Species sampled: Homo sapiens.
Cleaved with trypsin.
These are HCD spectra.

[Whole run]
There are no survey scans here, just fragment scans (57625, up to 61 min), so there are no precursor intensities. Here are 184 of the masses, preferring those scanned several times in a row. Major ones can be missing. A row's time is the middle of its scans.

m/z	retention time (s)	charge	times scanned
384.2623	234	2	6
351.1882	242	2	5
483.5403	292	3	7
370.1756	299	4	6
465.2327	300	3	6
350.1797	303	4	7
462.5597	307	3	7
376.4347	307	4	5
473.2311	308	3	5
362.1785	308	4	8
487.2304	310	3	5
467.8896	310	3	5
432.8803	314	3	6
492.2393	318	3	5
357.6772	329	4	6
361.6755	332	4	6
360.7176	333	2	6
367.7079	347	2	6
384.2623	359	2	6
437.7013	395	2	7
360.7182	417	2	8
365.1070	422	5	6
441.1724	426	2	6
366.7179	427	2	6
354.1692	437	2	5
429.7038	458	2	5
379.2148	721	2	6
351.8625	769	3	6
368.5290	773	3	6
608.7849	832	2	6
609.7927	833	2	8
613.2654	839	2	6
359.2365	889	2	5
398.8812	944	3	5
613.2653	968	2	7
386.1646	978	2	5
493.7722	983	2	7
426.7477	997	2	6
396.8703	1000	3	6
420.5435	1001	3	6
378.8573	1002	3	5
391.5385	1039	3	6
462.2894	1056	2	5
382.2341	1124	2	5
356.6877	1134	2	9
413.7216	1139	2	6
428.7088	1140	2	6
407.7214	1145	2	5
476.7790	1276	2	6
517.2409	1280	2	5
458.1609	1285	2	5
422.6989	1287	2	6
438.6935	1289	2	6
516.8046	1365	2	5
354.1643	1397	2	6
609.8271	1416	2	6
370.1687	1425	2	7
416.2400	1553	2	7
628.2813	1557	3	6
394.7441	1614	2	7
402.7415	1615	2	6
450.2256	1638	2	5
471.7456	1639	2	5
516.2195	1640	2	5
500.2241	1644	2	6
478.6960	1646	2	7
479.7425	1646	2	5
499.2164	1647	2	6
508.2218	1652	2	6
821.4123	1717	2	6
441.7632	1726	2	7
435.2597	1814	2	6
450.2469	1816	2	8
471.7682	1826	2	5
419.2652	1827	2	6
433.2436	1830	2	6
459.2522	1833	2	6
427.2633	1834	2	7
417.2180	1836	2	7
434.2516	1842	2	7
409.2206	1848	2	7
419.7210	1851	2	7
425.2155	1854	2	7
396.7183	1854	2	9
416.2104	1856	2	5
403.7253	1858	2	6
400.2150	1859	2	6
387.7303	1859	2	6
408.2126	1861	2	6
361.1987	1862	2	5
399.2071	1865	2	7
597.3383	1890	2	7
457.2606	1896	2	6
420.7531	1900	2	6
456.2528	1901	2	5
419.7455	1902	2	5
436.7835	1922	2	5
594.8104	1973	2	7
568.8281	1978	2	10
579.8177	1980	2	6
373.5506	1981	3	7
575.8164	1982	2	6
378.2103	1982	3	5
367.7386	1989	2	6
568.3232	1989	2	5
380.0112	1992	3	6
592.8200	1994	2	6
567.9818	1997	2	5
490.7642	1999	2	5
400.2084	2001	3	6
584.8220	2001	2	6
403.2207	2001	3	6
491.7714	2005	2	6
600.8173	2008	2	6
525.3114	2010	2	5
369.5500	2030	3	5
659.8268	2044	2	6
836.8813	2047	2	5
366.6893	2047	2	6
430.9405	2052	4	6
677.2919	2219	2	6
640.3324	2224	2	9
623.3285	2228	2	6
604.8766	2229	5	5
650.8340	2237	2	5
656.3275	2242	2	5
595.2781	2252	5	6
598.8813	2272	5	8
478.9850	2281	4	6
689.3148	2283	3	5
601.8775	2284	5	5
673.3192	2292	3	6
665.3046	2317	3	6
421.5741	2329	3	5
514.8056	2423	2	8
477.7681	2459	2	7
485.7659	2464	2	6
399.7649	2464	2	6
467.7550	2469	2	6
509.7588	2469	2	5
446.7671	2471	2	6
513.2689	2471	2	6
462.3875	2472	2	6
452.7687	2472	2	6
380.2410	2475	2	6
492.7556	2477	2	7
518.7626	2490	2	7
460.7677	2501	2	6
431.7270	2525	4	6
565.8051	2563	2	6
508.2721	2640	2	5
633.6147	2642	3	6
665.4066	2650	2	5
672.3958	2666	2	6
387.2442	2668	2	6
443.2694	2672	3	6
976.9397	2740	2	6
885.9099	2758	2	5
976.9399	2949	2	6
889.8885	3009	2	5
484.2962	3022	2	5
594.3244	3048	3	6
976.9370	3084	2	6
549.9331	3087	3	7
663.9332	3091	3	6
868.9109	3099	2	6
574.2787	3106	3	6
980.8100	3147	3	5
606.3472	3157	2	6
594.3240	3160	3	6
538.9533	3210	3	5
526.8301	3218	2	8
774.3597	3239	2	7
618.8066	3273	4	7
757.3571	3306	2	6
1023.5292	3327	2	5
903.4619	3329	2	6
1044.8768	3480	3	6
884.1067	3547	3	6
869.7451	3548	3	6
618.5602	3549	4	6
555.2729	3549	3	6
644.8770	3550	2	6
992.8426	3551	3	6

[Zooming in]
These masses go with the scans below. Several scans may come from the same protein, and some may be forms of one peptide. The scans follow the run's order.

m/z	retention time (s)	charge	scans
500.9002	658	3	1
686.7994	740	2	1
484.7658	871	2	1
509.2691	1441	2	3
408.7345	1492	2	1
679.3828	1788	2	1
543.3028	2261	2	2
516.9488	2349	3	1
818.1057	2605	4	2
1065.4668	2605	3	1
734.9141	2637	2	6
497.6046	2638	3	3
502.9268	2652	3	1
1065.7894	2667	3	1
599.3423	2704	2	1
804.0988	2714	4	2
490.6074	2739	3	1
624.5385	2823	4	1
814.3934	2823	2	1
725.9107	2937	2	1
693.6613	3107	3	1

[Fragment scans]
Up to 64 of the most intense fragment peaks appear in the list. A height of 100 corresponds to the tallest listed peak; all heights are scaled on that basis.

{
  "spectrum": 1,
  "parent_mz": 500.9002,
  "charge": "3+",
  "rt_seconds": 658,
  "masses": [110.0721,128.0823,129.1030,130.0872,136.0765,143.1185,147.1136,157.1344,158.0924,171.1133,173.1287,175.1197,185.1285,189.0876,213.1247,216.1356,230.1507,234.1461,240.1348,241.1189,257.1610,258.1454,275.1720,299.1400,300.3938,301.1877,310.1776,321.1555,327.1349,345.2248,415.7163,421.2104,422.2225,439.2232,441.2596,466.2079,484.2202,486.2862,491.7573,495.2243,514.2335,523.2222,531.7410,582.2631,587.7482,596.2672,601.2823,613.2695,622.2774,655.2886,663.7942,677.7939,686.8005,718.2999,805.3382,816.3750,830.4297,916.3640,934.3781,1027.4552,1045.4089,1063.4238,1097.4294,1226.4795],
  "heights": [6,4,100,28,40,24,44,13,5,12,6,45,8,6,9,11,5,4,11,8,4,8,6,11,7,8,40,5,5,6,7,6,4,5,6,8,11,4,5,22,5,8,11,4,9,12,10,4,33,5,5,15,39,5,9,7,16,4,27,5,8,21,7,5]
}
Assignments: 147.1136: y1+ | 310.1776: y2+ | 439.2232: y3+ | 622.2774: y10++ | 686.8005: y11++ | 258.1454: b2+ | 531.7410: b9++ | 596.2672: b10++ | 677.7939: b11++ | 129.1030: y1-H2O+ | 130.0872: y1-NH3+ | 421.2104: y3-H2O+ | 613.2695: y10-H2O++ | 240.1348: b2-H2O+ | 241.1189: b2-NH3+ | 523.2222: b9-NH3++ | 587.7482: b10-NH3++ | 230.1507: a2+ | 495.2243: precursor-NH3+++ | 189.0876: int TS | 136.0765: imm(Y)
Peptide call: KESETSREDEYK
Match probability: 0.99

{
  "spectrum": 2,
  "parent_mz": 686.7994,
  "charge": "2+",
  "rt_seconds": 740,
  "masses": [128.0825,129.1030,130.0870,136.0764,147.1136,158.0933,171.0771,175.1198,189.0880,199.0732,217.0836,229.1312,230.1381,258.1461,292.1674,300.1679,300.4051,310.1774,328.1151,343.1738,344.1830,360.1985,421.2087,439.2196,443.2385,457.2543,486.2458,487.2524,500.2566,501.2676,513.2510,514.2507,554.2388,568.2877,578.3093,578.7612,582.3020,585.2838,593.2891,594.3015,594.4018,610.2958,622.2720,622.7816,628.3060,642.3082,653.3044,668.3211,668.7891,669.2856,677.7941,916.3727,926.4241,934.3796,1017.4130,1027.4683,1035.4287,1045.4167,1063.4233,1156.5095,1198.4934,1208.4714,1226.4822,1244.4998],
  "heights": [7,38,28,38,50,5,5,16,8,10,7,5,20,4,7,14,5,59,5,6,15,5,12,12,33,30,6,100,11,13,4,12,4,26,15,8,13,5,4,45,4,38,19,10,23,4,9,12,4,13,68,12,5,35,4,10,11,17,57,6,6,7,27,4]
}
Against scan 1, the neutral mass is about 128.09 Da lighter. Shared peaks include that scan's y1+, y2+, y3+ and y10++.
Assignments: 147.1136: y1+ | 310.1774: y2+ | 439.2196: y3+ | 554.2388: y4+ | 926.4241: y7+ | 1027.4683: y8+ | 1156.5095: y9+ | 578.7612: y9++ | 622.2720: y10++ | 217.0836: b2+ | 934.3796: b8+ | 1063.4233: b9+ | 1226.4822: b10+ | 129.1030: y1-H2O+ | 130.0870: y1-NH3+ | 292.1674: y2-H2O+ | 421.2087: y3-H2O+ | 199.0732: b2-H2O+ | 328.1151: b3-H2O+ | 916.3727: b8-H2O+ | 1045.4167: b9-H2O+ | 1208.4714: b10-H2O+ | 189.0880: a2+ | 1035.4287: a9+ | 1198.4934: a10+ | 677.7941: precursor-H2O++ | 136.0764: imm(Y)
Peptide call: ESETSREDEYK
Match probability: 0.99

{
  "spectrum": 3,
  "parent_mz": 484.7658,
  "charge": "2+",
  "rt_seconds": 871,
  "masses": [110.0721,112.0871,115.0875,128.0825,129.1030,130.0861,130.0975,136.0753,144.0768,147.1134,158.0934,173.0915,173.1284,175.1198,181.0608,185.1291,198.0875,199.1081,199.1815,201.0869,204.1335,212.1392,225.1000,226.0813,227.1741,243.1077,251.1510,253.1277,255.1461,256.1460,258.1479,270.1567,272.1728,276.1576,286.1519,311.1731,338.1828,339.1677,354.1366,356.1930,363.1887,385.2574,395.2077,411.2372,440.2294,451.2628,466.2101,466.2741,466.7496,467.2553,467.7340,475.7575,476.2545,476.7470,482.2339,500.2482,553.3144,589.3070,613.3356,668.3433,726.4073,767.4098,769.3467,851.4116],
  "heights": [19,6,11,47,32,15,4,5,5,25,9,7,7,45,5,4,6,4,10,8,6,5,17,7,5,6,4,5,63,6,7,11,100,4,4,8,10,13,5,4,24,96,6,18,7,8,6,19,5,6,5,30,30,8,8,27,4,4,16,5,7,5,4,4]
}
Assignments: 147.1134: y1+ | 276.1576: y2+ | 363.1887: y3+ | 500.2482: y4+ | 613.3356: y5+ | 726.4073: y6+ | 243.1077: b2+ | 356.1930: b3+ | 129.1030: y1-H2O+ | 130.0861: y1-NH3+ | 258.1479: y2-H2O+ | 482.2339: y4-H2O+ | 225.1000: b2-H2O+ | 226.0813: b2-NH3+ | 338.1828: b3-H2O+ | 339.1677: b3-NH3+ | 451.2628: b4-H2O+ | 589.3070: b5-NH3+ | 475.7575: precursor-H2O++ | 476.2545: precursor-NH3++ | 110.0721: imm(H)
Peptide call: QNLLHSEK
Match probability: 0.99

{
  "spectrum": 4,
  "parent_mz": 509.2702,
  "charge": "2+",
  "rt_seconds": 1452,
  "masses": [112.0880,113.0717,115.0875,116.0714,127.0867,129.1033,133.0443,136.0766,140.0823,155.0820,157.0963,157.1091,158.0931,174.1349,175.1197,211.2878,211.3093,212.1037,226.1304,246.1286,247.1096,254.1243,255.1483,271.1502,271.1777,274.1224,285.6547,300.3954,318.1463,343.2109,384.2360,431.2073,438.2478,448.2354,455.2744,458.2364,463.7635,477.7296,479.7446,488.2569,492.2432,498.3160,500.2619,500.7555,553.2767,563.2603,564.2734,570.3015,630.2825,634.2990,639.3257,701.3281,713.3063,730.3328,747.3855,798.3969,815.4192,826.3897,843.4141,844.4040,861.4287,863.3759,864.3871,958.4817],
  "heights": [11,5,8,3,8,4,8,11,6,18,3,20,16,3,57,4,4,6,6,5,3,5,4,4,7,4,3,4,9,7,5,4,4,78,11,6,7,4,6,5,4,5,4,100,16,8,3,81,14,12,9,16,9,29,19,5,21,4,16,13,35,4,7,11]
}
Assignments: 175.1197: y1+ | 448.2354: y3+ | 563.2603: y4+ | 634.2990: y5+ | 747.3855: y6+ | 861.4287: y7+ | 271.1502: b2+ | 384.2360: b3+ | 455.2744: b4+ | 570.3015: b5+ | 285.6547: b5++ | 730.3328: b6+ | 843.4141: b7+ | 157.1091: y1-H2O+ | 158.0931: y1-NH3+ | 271.1777: y2-NH3+ | 431.2073: y3-NH3+ | 844.4040: y7-NH3+ | 254.1243: b2-NH3+ | 438.2478: b4-NH3+ | 553.2767: b5-NH3+ | 713.3063: b6-NH3+ | 826.3897: b7-NH3+ | 815.4192: a7+ | 500.2619: precursor-H2O++ | 500.7555: precursor-NH3++ | 246.1286: int C[Carbamidomethyl]L-CO | 274.1224: int C[Carbamidomethyl]L | 112.0880: imm(R-NH3) | 133.0443: imm(C(cam))
Peptide call: RNLADC[Carbamidomethyl]LR
Match probability: 0.99

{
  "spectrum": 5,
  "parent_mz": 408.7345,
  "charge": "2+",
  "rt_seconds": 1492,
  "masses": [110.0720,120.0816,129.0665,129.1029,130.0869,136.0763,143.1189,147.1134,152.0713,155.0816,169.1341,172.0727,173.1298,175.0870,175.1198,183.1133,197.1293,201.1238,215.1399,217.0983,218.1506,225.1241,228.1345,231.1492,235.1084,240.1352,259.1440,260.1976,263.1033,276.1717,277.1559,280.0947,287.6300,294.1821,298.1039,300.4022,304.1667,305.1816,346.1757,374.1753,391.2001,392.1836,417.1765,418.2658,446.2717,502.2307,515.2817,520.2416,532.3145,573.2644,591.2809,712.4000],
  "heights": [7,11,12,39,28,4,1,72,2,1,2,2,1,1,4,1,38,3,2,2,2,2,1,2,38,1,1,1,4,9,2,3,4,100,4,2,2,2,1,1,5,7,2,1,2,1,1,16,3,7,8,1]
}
Assignments: 147.1134: y1+ | 218.1506: y2+ | 305.1816: y3+ | 418.2658: y4+ | 532.3145: y5+ | 172.0727: b2+ | 129.1029: y1-H2O+ | 130.0869: y1-NH3+ | 201.1238: y2-NH3+ | 515.2817: y5-NH3+
Peptide call: NGLNLSAK
Match probability: 0.99

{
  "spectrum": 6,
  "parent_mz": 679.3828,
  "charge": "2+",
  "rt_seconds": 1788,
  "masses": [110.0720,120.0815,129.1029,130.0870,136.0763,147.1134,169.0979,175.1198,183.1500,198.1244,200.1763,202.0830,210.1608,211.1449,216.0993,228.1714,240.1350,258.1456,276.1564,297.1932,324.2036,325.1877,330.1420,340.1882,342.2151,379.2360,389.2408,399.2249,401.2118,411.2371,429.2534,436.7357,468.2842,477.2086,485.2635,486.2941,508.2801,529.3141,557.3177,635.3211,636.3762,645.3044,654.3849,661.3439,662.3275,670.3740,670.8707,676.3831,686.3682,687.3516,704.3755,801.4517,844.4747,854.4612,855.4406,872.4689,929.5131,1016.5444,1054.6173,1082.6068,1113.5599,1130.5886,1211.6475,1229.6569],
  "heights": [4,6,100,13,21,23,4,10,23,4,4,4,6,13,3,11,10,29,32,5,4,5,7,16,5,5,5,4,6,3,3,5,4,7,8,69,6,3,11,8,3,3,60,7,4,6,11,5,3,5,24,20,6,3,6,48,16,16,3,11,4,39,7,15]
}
Assignments: 147.1134: y1+ | 276.1564: y2+ | 389.2408: y3+ | 486.2941: y4+ | 654.3849: y6+ | 801.4517: y7+ | 929.5131: y9+ | 1016.5444: y10+ | 1130.5886: y11+ | 1229.6569: y12+ | 228.1714: b2+ | 342.2151: b3+ | 704.3755: b7+ | 872.4689: b9+ | 436.7357: b9++ | 485.2635: b10++ | 1082.6068: b11+ | 1211.6475: b12+ | 129.1029: y1-H2O+ | 130.0870: y1-NH3+ | 258.1456: y2-H2O+ | 468.2842: y4-H2O+ | 636.3762: y6-H2O+ | 1113.5599: y11-NH3+ | 210.1608: b2-H2O+ | 211.1449: b2-NH3+ | 324.2036: b3-H2O+ | 325.1877: b3-NH3+ | 411.2371: b4-H2O+ | 686.3682: b7-H2O+ | 687.3516: b7-NH3+ | 854.4612: b9-H2O+ | 855.4406: b9-NH3+ | 200.1763: a2+ | 676.3831: a7+ | 844.4747: a9+ | 670.3740: precursor-H2O++ | 670.8707: precursor-NH3++ | 169.0979: int PA | 202.0830: int NS | 216.0993: int SGA | 330.1420: int NSGA | 340.1882: int PIE | 379.2360: int PAPI | 508.2801: int PAPIE | 120.0815: imm(F)
Peptide call: KVNSGAFPAPIEK
Match probability: 0.99

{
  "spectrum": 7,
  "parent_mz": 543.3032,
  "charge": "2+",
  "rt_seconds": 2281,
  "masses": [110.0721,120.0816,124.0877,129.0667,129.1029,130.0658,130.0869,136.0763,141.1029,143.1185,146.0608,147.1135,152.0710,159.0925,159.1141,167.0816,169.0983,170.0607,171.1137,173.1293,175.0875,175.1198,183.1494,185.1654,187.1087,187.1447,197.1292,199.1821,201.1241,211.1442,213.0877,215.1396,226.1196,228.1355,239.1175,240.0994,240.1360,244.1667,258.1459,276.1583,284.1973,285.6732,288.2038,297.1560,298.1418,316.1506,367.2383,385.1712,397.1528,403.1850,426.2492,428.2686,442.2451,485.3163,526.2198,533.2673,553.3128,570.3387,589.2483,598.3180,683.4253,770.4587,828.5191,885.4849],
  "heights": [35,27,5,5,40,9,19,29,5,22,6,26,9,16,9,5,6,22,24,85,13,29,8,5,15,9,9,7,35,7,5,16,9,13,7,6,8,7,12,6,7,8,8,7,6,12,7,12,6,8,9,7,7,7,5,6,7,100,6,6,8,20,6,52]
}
Assignments: 175.1198: y1+ | 570.3387: y5+ | 285.6732: y5++ | 683.4253: y6+ | 770.4587: y7+ | 885.4849: y8+ | 201.1241: b2+ | 316.1506: b3+ | 403.1850: b4+ | 553.3128: y5-NH3+ | 298.1418: b3-H2O+ | 385.1712: b4-H2O+ | 173.1293: a2+ | 297.1560: int PQA
Peptide call: SLDSLPQAVR
Match probability: 0.99

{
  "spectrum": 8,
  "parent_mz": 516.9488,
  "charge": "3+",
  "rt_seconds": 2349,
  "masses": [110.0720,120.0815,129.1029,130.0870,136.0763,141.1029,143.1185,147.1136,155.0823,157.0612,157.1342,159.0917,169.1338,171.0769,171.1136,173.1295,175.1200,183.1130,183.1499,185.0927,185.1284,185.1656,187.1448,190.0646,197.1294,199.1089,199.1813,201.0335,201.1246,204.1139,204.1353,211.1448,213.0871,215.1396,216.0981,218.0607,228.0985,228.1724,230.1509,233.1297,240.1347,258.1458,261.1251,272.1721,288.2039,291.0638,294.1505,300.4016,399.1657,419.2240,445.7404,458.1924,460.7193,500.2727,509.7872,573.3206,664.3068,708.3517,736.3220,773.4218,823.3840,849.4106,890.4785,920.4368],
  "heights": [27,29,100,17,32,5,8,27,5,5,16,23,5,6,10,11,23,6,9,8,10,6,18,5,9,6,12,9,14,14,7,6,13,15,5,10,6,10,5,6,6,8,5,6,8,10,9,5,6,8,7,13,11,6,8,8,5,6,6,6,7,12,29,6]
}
Assignments: 147.1136: y1+ | 204.1353: y2+ | 419.2240: y4+ | 890.4785: y8+ | 445.7404: y8++ | 509.7872: y9++ | 218.0607: b2+ | 129.1029: y1-H2O+ | 130.0870: y1-NH3+ | 258.1458: y5-NH3++ | 190.0646: a2+ | 120.0815: imm(F)
Peptide call: GC[Carbamidomethyl]TIVKPFNLSQGK
Match probability: 0.90

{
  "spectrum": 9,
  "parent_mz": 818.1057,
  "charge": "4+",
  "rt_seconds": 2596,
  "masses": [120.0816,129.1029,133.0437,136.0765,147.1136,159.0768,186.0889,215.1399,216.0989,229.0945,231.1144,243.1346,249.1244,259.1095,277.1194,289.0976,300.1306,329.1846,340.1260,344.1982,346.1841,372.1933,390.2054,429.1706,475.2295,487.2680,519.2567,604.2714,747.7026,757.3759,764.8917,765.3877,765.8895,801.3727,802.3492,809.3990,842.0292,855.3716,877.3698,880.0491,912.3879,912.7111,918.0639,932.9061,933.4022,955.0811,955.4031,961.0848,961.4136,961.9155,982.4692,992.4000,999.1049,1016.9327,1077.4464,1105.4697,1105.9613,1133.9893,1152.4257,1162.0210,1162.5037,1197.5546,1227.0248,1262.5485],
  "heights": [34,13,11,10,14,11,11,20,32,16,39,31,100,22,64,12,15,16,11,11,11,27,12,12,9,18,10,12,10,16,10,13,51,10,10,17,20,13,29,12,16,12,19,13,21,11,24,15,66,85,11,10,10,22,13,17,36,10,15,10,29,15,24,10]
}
Assignments: 346.1841: y3+ | 475.2295: y4+ | 604.2714: y5+ | 877.3698: y8+ | 992.4000: y9+ | 1152.4257: y10+ | 855.3716: y14++ | 961.4136: y16++ | 1105.4697: y18++ | 277.1194: b2+ | 390.2054: b3+ | 1016.9327: y17-NH3++ | 259.1095: b2-H2O+ | 372.1933: b3-H2O+ | 249.1244: a2+ | 300.1306: int NNA | 120.0816: imm(F) | 133.0437: imm(C(cam)) | 961.9155: y16++ M+1
Peptide call: EFLENNAELC[Carbamidomethyl]QPDHIH[Carbamidomethyl]IC[Carbamidomethyl]DGSEEENGR
Match probability: 0.20
Lower-ranked matches: EFLENNAELC[Carbamidomethyl]QPDH[Carbamidomethyl]IHIC[Carbamidomethyl]DGSEEENGR (0.20)
Too few site-determining ions to place the modification firmly.

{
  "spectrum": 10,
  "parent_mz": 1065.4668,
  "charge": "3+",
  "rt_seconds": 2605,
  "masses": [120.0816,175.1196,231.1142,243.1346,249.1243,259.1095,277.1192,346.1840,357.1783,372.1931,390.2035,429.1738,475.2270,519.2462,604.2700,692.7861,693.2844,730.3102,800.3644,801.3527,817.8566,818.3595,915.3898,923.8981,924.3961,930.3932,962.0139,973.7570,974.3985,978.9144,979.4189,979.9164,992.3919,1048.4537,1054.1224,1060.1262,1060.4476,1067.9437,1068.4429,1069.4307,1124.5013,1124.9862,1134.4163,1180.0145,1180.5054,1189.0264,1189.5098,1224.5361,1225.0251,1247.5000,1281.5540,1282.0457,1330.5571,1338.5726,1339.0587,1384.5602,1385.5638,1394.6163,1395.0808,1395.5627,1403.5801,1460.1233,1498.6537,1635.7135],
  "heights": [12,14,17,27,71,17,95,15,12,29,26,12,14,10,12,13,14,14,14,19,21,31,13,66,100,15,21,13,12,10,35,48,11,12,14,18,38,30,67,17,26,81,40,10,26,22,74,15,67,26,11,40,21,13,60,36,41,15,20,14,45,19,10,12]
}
Assignments: no ion series assigned
Peptide call: no reliable match

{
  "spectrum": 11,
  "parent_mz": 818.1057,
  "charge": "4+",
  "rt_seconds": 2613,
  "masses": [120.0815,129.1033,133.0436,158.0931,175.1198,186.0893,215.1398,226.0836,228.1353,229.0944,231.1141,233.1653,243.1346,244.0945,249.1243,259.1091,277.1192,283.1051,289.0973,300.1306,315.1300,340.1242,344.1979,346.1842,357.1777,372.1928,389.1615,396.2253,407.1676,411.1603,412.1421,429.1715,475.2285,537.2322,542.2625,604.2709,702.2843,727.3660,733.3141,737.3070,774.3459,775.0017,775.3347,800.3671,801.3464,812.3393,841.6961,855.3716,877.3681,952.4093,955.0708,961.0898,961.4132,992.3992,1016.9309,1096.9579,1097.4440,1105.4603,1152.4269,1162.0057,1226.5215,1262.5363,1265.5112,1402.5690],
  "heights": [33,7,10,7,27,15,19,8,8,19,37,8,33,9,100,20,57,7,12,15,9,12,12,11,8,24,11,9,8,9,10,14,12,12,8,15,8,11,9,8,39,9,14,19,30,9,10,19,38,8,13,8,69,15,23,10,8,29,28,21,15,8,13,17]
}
Assignments: 175.1198: y1+ | 346.1842: y3+ | 475.2285: y4+ | 604.2709: y5+ | 733.3141: y6+ | 877.3681: y8+ | 992.3992: y9+ | 1152.4269: y10+ | 1265.5112: y11+ | 1402.5690: y12+ | 855.3716: y14++ | 961.4132: y16++ | 1105.4603: y18++ | 737.3070: y18+++ | 1162.0057: y19++ | 775.0017: y19+++ | 1226.5215: y20++ | 841.6961: y21+++ | 277.1192: b2+ | 158.0931: y1-NH3+ | 952.4093: y16-H2O++ | 1016.9309: y17-NH3++ | 259.1091: b2-H2O+ | 372.1928: b3-H2O+ | 800.3671: b7-H2O+ | 801.3464: b7-NH3+ | 249.1243: a2+ | 186.0893: int NA | 215.1398: int LE-CO | 226.0836: int EN-H2O | 229.0944: int NN | 243.1346: int LE | 244.0945: int EN | 289.0973: int C[Carbamidomethyl]Q | 300.1306: int NNA | 315.1300: int NAE | 357.1777: int LEN | 407.1676: int PDH[Carbamidomethyl] | 429.1715: int ENNA | 120.0815: imm(F) | 133.0436: imm(C(cam)) | 775.3347: y19+++ M+1
Peptide call: EFLENNAELC[Carbamidomethyl]QPDH[Carbamidomethyl]IHIC[Carbamidomethyl]DGSEEENGR
Match probability: 0.65
Lower-ranked matches: EFLENNAELC[Carbamidomethyl]QPDHIH[Carbamidomethyl]IC[Carbamidomethyl]DGSEEENGR (0.10)
Too few site-determining ions to place the modification firmly.

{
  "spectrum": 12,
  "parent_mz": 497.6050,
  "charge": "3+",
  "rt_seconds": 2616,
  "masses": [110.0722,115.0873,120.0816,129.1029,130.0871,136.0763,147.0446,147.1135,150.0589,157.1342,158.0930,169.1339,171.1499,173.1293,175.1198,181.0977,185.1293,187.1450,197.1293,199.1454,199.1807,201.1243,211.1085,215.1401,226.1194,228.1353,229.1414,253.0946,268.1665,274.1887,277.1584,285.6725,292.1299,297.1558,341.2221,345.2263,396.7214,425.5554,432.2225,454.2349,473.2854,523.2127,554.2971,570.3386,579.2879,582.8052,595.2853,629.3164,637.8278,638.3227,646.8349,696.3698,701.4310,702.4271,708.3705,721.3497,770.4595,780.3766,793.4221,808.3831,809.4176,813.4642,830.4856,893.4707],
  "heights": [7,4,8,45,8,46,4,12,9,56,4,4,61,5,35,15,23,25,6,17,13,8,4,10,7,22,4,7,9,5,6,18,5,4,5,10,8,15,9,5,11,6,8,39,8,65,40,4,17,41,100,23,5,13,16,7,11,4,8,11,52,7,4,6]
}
Compared with scan 7, the neutral mass is about 405.20 Da heavier. Recurring here: scan 7's y1+, y5+, y5++ and y7+. Moved by the same mass: scan 7's b3+ to 721.3497 (b7+ here), b4+ to 808.3831 (b8+ here).
Assignments: 175.1198: y1+ | 274.1887: y2+ | 345.2263: y3+ | 473.2854: y4+ | 570.3386: y5+ | 285.6725: y5++ | 770.4595: y7+ | 454.2349: y8++ | 554.2971: y10++ | 582.8052: y11++ | 646.8349: y12++ | 696.3698: y13++ | 199.1454: b2+ | 721.3497: b7+ | 808.3831: b8+ | 158.0930: y1-NH3+ | 277.1584: y5-NH3++ | 637.8278: y12-H2O++ | 638.3227: y12-NH3++ | 171.1499: a2+ | 173.1293: int SL-CO | 201.1243: int SL | 226.1194: int PQ | 228.1353: int VQ | 297.1558: int PQA | 229.1414: int VQ M+1
Peptide call: VVQGSLDSLPQAVR with a sodium ion in place of a proton (+21.982 Da); the site is not settled
Match probability: 0.90

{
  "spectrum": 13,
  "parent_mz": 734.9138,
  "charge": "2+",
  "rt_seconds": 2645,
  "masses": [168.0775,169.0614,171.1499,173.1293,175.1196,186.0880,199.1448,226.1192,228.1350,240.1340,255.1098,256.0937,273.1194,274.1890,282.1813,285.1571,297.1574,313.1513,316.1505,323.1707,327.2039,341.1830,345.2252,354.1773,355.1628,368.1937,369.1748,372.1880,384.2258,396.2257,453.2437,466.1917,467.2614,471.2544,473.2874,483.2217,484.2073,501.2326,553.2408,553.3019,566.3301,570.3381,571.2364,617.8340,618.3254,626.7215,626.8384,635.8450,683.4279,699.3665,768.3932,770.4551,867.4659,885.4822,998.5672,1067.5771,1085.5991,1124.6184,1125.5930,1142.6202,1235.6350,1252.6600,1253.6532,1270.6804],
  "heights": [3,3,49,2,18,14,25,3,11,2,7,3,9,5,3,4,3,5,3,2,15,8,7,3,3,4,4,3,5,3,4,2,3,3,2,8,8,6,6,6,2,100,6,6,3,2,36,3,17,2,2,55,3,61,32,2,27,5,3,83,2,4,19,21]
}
Compared with scan 12, the neutral mass is about 21.98 Da lighter. Recurring here: that scan's b2+, y1+, y2+, y3+, y4+, y5+ and y7+. Shifted by that mass, divided by the ion's charge: scan 12's b7+ to 699.3665, y12++ to 635.8450.
Assignments: 175.1196: y1+ | 274.1890: y2+ | 345.2252: y3+ | 473.2874: y4+ | 570.3381: y5+ | 683.4279: y6+ | 770.4551: y7+ | 885.4822: y8+ | 998.5672: y9+ | 1085.5991: y10+ | 1142.6202: y11+ | 1270.6804: y12+ | 635.8450: y12++ | 199.1448: b2+ | 327.2039: b3+ | 384.2258: b4+ | 471.2544: b5+ | 699.3665: b7+ | 867.4659: y8-H2O+ | 1124.6184: y11-H2O+ | 1125.5930: y11-NH3+ | 1252.6600: y12-H2O+ | 1253.6532: y12-NH3+ | 626.8384: y12-H2O++ | 453.2437: b5-H2O+ | 566.3301: b6-H2O+ | 768.3932: b8-H2O+ | 171.1499: a2+ | 186.0880: int QG | 226.1192: int PQ | 228.1350: int VQ | 255.1098: int QGS-H2O | 273.1194: int QGS | 285.1571: int VQG | 297.1574: int PQA | 316.1505: int SLD | 372.1880: int VQGS | 396.2257: int PQAV
Peptide call: VVQGSLDSLPQAVR
Match probability: 0.99

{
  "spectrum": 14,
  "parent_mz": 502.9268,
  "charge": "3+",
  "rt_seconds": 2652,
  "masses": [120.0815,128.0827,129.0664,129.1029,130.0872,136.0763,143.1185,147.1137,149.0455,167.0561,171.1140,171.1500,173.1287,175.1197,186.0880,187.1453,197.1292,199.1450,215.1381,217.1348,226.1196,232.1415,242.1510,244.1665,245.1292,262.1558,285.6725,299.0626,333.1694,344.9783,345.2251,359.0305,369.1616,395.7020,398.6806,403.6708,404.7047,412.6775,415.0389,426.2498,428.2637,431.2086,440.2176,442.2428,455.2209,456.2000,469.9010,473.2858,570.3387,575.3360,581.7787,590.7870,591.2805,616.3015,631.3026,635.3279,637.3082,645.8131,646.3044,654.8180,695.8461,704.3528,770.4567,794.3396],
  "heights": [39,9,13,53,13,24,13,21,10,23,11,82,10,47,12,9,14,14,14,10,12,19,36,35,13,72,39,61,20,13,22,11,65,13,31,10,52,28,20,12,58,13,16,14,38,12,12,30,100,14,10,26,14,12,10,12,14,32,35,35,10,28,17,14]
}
Against scan 13, the neutral mass is about 37.95 Da heavier. The peaks in common include that scan's b2+, y1+, y3+, y4+, y5+ and y7+. Moved by the same mass, divided by the ion's charge: that scan's y12++ to 654.8180.
Assignments: 175.1197: y1+ | 345.2251: y3+ | 473.2858: y4+ | 570.3387: y5+ | 285.6725: y5++ | 770.4567: y7+ | 590.7870: y11++ | 654.8180: y12++ | 704.3528: y13++ | 469.9010: y13+++ | 199.1450: b2+ | 581.7787: y11-H2O++ | 645.8131: y12-H2O++ | 646.3044: y12-NH3++ | 171.1500: a2+
Peptide call: VVQGSLDSLPQAVR, carrying a calcium ion in place of two protons (+37.947 Da) at an undetermined site
Match probability: 0.90

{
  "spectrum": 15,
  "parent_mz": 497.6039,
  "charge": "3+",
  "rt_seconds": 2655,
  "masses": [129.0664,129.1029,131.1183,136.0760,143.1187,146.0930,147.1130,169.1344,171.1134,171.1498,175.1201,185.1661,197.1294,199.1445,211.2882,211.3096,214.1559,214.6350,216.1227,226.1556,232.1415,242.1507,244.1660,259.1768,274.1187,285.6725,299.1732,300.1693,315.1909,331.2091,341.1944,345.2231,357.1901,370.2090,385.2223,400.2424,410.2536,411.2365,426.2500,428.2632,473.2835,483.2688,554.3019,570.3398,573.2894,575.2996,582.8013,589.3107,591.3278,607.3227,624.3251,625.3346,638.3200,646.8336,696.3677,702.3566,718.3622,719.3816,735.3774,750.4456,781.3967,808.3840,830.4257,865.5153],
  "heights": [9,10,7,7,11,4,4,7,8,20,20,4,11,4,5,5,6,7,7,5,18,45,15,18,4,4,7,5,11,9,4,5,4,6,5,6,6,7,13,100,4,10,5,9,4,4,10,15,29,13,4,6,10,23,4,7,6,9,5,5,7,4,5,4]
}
The same precursor as scan 12. Recurring here: scan 12's y1+, y3+, y4+, y5+, y5++, y11++, y12++ and y13++.
Assignments: 175.1201: y1+ | 345.2231: y3+ | 473.2835: y4+ | 570.3398: y5+ | 285.6725: y5++ | 582.8013: y11++ | 646.8336: y12++ | 696.3677: y13++ | 199.1445: b2+ | 808.3840: b8+ | 638.3200: y12-NH3++ | 171.1498: a2+
Peptide call: VVQGSLDSLPQAVR plus a sodium ion in place of a proton (+21.982 Da), site not determined
Match probability: 0.90

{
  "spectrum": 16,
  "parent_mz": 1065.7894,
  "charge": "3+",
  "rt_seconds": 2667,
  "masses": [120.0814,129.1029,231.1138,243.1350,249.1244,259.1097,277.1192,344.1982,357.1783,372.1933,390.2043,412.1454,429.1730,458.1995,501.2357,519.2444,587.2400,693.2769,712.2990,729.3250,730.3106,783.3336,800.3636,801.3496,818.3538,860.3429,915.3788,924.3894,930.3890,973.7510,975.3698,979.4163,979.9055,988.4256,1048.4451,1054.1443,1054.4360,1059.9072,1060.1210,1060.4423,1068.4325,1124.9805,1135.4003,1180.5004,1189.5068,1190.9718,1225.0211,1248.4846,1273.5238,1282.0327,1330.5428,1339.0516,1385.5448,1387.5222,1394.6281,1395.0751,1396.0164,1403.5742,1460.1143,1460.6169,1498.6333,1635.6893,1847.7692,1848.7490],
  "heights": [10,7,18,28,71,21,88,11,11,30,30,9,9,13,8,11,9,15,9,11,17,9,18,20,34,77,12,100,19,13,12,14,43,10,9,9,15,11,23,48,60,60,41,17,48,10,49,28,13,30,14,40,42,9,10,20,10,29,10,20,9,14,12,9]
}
Assignments: 458.1995: y4+ | 587.2400: y5+ | 860.3429: y8+ | 975.3698: y9+ | 1135.4003: y10+ | 1248.4846: y11+ | 1385.5448: y12+ | 693.2769: y12++ | 1498.6333: y13+ | 1635.6893: y14+ | 1847.7692: y16+ | 924.3894: y16++ | 988.4256: y17++ | 1068.4325: y18++ | 1124.9805: y19++ | 1189.5068: y20++ | 1225.0211: y21++ | 1282.0327: y22++ | 1339.0516: y23++ | 1403.5742: y24++ | 1460.1143: y25++ | 973.7510: y25+++ | 277.1192: b2+ | 390.2043: b3+ | 519.2444: b4+ | 915.3788: y16-H2O++ | 979.4163: y17-H2O++ | 979.9055: y17-NH3++ | 1059.9072: y18-NH3++ | 1180.5004: y20-H2O++ | 1273.5238: y22-NH3++ | 1330.5428: y23-NH3++ | 1395.0751: y24-NH3++ | 259.1097: b2-H2O+ | 372.1933: b3-H2O+ | 501.2357: b4-H2O+ | 729.3250: b6-H2O+ | 730.3106: b6-NH3+ | 800.3636: b7-H2O+ | 801.3496: b7-NH3+ | 930.3890: b8-NH3+ | 249.1244: a2+ | 1060.1210: precursor-NH3+++ | 243.1350: int LE | 357.1783: int LEN | 429.1730: int ENNA | 120.0814: imm(F) | 1460.6169: y25++ M+1
Peptide call: EFLENNAELC[Carbamidomethyl]QPDHIHIC[Carbamidomethyl]DGSEEEN[Ammonia-loss]GR
Match probability: 0.70

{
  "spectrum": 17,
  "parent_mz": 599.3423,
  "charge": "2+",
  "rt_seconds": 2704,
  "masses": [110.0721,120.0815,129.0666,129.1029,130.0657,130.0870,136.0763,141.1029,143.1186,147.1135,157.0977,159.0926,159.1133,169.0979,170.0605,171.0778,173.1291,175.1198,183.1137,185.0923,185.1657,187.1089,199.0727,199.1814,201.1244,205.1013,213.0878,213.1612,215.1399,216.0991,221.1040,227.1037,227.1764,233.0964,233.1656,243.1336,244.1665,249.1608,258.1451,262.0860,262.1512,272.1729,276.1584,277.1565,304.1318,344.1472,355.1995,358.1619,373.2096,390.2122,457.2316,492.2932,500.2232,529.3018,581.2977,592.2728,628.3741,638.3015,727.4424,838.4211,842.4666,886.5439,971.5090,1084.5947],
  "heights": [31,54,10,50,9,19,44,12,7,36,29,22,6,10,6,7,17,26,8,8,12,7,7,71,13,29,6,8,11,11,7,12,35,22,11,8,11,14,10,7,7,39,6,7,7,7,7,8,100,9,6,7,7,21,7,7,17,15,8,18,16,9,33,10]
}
Assignments: 147.1135: y1+ | 276.1584: y2+ | 373.2096: y3+ | 529.3018: y5+ | 628.3741: y6+ | 727.4424: y7+ | 842.4666: y8+ | 971.5090: y9+ | 1084.5947: y10+ | 227.1764: b2+ | 129.1029: y1-H2O+ | 130.0870: y1-NH3+ | 258.1451: y2-H2O+ | 355.1995: y3-H2O+ | 199.1814: a2+ | 344.1472: int EDV | 358.1619: int LED | 457.2316: int LEDV
Peptide call: ILEDVVGVPEK
Match probability: 0.99

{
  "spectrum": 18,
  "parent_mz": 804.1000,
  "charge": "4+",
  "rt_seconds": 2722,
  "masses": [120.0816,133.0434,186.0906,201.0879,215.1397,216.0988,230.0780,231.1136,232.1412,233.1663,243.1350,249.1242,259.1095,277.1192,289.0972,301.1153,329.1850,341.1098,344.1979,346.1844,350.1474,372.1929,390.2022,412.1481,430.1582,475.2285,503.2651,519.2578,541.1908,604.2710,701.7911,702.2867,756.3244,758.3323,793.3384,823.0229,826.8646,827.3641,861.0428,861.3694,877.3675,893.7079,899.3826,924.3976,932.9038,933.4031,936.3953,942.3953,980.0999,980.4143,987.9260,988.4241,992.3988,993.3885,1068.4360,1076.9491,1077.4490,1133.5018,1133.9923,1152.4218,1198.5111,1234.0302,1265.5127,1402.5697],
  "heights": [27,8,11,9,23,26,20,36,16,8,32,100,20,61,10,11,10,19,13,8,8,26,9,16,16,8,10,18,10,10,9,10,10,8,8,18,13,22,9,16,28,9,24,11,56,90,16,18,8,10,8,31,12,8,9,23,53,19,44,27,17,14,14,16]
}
Assignments: 232.1412: y2+ | 346.1844: y3+ | 475.2285: y4+ | 604.2710: y5+ | 877.3675: y8+ | 992.3988: y9+ | 1152.4218: y10+ | 1265.5127: y11+ | 1402.5697: y12+ | 701.7911: y12++ | 758.3323: y13++ | 826.8646: y14++ | 932.9038: y16++ | 1076.9491: y18++ | 1133.5018: y19++ | 277.1192: b2+ | 390.2022: b3+ | 827.3641: b21+++ | 924.3976: y16-NH3++ | 987.9260: y17-H2O++ | 988.4241: y17-NH3++ | 1068.4360: y18-NH3++ | 259.1095: b2-H2O+ | 372.1929: b3-H2O+ | 249.1242: a2+ | 201.0879: int AE | 215.1397: int LE-CO | 243.1350: int LE | 289.0972: int C[Carbamidomethyl]Q | 301.1153: int ENG | 350.1474: int PDH | 430.1582: int EENG | 120.0816: imm(F) | 133.0434: imm(C(cam)) | 702.2867: y12++ M+1 | 933.4031: y16++ M+1 | 1077.4490: y18++ M+1
Peptide call: EFLENNAELC[Carbamidomethyl]QPDHIHIC[Carbamidomethyl]DGSEEENGR picked at isotope +1
Match probability: 0.55
Lower-ranked matches: EFLENNAELC[Carbamidomethyl]Q[Deamidated]PDHIHIC[Carbamidomethyl]DGSEEENGR (0.20); EFLENN[Deamidated]AELC[Carbamidomethyl]QPDHIHIC[Carbamidomethyl]DGSEEENGR (0.05); EFLEN[Deamidated]NAELC[Carbamidomethyl]QPDHIHIC[Carbamidomethyl]DGSEEENGR (0.05)

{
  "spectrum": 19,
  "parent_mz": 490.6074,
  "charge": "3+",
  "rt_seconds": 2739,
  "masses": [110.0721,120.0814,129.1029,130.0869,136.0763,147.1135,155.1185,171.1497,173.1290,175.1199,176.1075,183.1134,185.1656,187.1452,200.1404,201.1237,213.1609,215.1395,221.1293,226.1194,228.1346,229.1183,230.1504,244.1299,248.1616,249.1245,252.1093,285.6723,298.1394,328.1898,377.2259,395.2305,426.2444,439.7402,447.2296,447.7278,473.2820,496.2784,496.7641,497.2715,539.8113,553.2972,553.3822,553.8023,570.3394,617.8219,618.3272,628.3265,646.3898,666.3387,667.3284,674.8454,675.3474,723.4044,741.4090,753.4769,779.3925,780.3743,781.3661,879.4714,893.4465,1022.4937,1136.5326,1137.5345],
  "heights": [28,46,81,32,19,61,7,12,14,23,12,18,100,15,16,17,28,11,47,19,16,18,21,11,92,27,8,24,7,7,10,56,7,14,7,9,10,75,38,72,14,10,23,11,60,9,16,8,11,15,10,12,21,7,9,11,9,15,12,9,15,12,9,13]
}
Assignments: 175.1199: y1+ | 473.2820: y4+ | 570.3394: y5+ | 285.6723: y5++ | 328.1898: b3+ | 171.1497: a2+
Peptide call: VVQ[Deamidated]GSLDSLPQAVR
Match probability: 0.45

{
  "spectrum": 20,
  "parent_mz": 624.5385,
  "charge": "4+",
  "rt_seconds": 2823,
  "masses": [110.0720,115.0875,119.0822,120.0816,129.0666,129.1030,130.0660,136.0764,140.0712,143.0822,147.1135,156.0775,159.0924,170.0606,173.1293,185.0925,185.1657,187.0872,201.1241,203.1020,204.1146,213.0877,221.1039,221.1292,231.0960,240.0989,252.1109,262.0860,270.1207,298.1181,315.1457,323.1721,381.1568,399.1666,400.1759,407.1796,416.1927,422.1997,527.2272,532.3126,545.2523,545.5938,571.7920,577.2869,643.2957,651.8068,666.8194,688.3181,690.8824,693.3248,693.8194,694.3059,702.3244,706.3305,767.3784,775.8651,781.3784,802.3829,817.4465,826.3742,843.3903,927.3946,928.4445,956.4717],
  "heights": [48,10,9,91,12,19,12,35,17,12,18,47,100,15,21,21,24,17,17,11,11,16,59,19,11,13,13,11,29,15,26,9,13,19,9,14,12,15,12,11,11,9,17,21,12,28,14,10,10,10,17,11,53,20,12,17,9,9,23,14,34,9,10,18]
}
Assignments: 156.0775: y1+ | 270.1207: y2+ | 407.1796: y3+ | 577.2869: y5+ | 706.3305: y6+ | 843.3903: y7+ | 422.1997: y7++ | 956.4717: y8+ | 571.7920: y10++ | 651.8068: y11++ | 702.3244: y12++ | 775.8651: y13++ | 231.0960: b2+ | 252.1109: y2-H2O+ | 688.3181: y6-H2O+ | 643.2957: y11-NH3++ | 693.3248: y12-H2O++ | 693.8194: y12-NH3++ | 213.0877: b2-H2O+ | 399.1666: b3-H2O+ | 527.2272: b4-H2O+ | 927.3946: b8-H2O+ | 203.1020: a2+ | 262.0860: int TC[Carbamidomethyl] | 315.1457: int WQ | 416.1927: int TWQ | 110.0720: imm(H) | 120.0816: imm(F) | 159.0924: imm(W)
Peptide call: ETWQQGNTFTC[Carbamidomethyl]SVLHEGLHNH
Match probability: 0.99

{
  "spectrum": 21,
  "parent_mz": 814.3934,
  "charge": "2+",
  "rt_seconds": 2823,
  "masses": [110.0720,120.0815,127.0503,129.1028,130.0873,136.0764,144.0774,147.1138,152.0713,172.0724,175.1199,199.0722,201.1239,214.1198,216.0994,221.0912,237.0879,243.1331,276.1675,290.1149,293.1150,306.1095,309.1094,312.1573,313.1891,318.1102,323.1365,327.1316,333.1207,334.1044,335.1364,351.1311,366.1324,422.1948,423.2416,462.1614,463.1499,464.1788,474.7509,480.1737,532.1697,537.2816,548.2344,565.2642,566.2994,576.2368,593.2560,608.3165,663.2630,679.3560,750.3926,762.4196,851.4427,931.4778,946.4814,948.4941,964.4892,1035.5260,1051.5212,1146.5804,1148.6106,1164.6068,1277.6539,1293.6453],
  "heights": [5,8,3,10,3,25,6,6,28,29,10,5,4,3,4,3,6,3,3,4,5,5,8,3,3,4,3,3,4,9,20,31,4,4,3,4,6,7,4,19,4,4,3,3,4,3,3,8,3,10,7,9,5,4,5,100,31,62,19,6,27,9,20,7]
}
Assignments: no ion series assigned
Peptide call: unknown

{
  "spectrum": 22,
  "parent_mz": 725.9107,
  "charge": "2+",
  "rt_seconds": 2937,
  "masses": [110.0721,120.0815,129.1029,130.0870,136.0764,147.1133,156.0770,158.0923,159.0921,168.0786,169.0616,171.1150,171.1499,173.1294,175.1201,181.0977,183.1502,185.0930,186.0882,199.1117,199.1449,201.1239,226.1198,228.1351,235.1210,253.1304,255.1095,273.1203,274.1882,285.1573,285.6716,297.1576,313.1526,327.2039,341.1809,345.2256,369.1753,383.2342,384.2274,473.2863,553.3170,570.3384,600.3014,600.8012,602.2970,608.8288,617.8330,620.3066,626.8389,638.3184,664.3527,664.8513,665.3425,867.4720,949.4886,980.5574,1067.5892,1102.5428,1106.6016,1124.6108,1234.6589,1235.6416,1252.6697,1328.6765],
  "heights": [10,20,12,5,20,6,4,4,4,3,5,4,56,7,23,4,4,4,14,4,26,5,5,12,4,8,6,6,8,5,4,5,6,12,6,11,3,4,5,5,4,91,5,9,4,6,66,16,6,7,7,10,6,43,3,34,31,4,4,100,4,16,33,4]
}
Assignments: 175.1201: y1+ | 274.1882: y2+ | 345.2256: y3+ | 473.2863: y4+ | 570.3384: y5+ | 867.4720: y8+ | 980.5574: y9+ | 1067.5892: y10+ | 1124.6108: y11+ | 1252.6697: y12+ | 626.8389: y12++ | 199.1449: b2+ | 327.2039: b3+ | 384.2274: b4+ | 158.0923: y1-NH3+ | 553.3170: y5-NH3+ | 1234.6589: y12-H2O+ | 1235.6416: y12-NH3+ | 617.8330: y12-H2O++ | 171.1499: a2+ | 171.1150: int AV | 173.1294: int SL-CO | 186.0882: int QG | 201.1239: int SL | 226.1198: int PQ | 228.1351: int VQ | 255.1095: int QGS-H2O | 273.1203: int QGS | 285.1573: int VQG | 297.1576: int PQA
Peptide call: VVQGSLDS[Dehydrated]LPQAVR
Match probability: 0.45
Lower-ranked matches: VVQGSLD[Dehydrated]SLPQAVR (0.40)
Too few site-determining ions to place the modification firmly.

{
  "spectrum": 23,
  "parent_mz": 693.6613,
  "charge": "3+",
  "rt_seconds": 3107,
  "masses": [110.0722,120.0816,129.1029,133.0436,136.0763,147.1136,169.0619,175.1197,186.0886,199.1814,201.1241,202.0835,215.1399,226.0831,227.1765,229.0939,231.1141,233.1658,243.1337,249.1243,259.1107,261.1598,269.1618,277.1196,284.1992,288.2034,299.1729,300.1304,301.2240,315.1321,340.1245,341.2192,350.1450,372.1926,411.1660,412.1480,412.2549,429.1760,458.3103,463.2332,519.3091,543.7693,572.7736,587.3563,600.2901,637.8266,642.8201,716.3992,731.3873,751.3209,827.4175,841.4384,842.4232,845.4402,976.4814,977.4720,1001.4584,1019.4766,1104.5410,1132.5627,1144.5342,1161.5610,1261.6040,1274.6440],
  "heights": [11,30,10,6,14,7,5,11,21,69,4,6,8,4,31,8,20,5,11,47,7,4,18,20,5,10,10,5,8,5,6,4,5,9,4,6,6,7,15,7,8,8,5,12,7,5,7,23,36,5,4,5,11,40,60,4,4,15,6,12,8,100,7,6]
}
Assignments: 269.1618: y2+ | 519.3091: y4+ | 731.3873: y6+ | 1019.4766: y8+ | 1132.5627: y9+ | 1261.6040: y10+ | 277.1196: b2+ | 841.4384: y7-H2O+ | 842.4232: y7-NH3+ | 1001.4584: y8-H2O+ | 259.1107: b2-H2O+ | 372.1926: b3-H2O+ | 249.1243: a2+ | 300.1304: int NNA | 315.1321: int NAE | 350.1450: int PDH | 429.1760: int ENNA | 463.2332: int PDHI | 600.2901: int PDHIH | 110.0722: imm(H) | 120.0816: imm(F) | 133.0436: imm(C(cam))
Peptide call: EFLENNAELC[Carbamidomethyl]QPDHIHI
Match probability: 0.90

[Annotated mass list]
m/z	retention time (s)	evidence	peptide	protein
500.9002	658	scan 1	KESETSREDEYK	PPP1R12A
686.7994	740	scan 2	ESETSREDEYK	PPP1R12A
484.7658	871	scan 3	QNLLHSEK	PPP1R12A
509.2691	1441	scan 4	RNLADC[Carbamidomethyl]LR	PSMB2
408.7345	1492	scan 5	NGLNLSAK	PCK1
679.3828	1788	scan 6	KVNSGAFPAPIEK	-
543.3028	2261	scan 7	SLDSLPQAVR	PCK1
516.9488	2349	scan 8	GC[Carbamidomethyl]TIVKPFNLSQGK	TPX2
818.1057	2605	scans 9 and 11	EFLENNAELC[Carbamidomethyl]QPDH[Carbamidomethyl]IHIC[Carbamidomethyl]DGSEEENGR (uncertain)	PCK1, if the peptide is right
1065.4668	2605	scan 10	unknown	-
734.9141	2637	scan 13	VVQGSLDSLPQAVR	PCK1
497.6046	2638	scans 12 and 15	VVQGSLDSLPQAVR and a sodium ion in place of a proton (+21.982 Da), position not fixed by the fragments	PCK1
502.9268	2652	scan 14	VVQGSLDSLPQAVR with a calcium ion in place of two protons (+37.947 Da); the site is not settled	PCK1
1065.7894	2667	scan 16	EFLENNAELC[Carbamidomethyl]QPDHIHIC[Carbamidomethyl]DGSEEEN[Ammonia-loss]GR (uncertain)	PCK1, if the peptide is right
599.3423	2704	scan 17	ILEDVVGVPEK	TPX2
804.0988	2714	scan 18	EFLENNAELC[Carbamidomethyl]QPDHIHIC[Carbamidomethyl]DGSEEENGR picked at isotope +1 (modification uncertain)	PCK1
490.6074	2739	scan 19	VVQ[Deamidated]GSLDSLPQAVR (only a guess)	PCK1, if the peptide is right
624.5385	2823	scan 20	ETWQQGNTFTC[Carbamidomethyl]SVLHEGLHNH	-
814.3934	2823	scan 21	unknown	-
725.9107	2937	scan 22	VVQGSLDS[Dehydrated]LPQAVR (site uncertain)	PCK1
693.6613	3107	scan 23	EFLENNAELC[Carbamidomethyl]QPDHIHI	PCK1

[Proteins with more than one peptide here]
- Scans 1, 2 and 3: 3 peptides of Protein phosphatase 1 regulatory subunit 12A (PPP1R12A, O14974). These scans cover residues 287-294 and 744-755 of its 1030 residues.
- Scans 5, 7, 12, 13, 14, 15, 18, 22 and 23: 5 peptides of Phosphoenolpyruvate carboxykinase, cytosolic [GTP] (PCK1, P35558). These scans cover residues 7-55 of its 622 residues. Scans 9, 11, 16 and 19 may belong here too.
- Scans 8 and 17: 2 peptides of Targeting protein for Xklp2 (TPX2, Q9ULW0). These scans cover residues 300-313 and 466-476 of its 747 residues.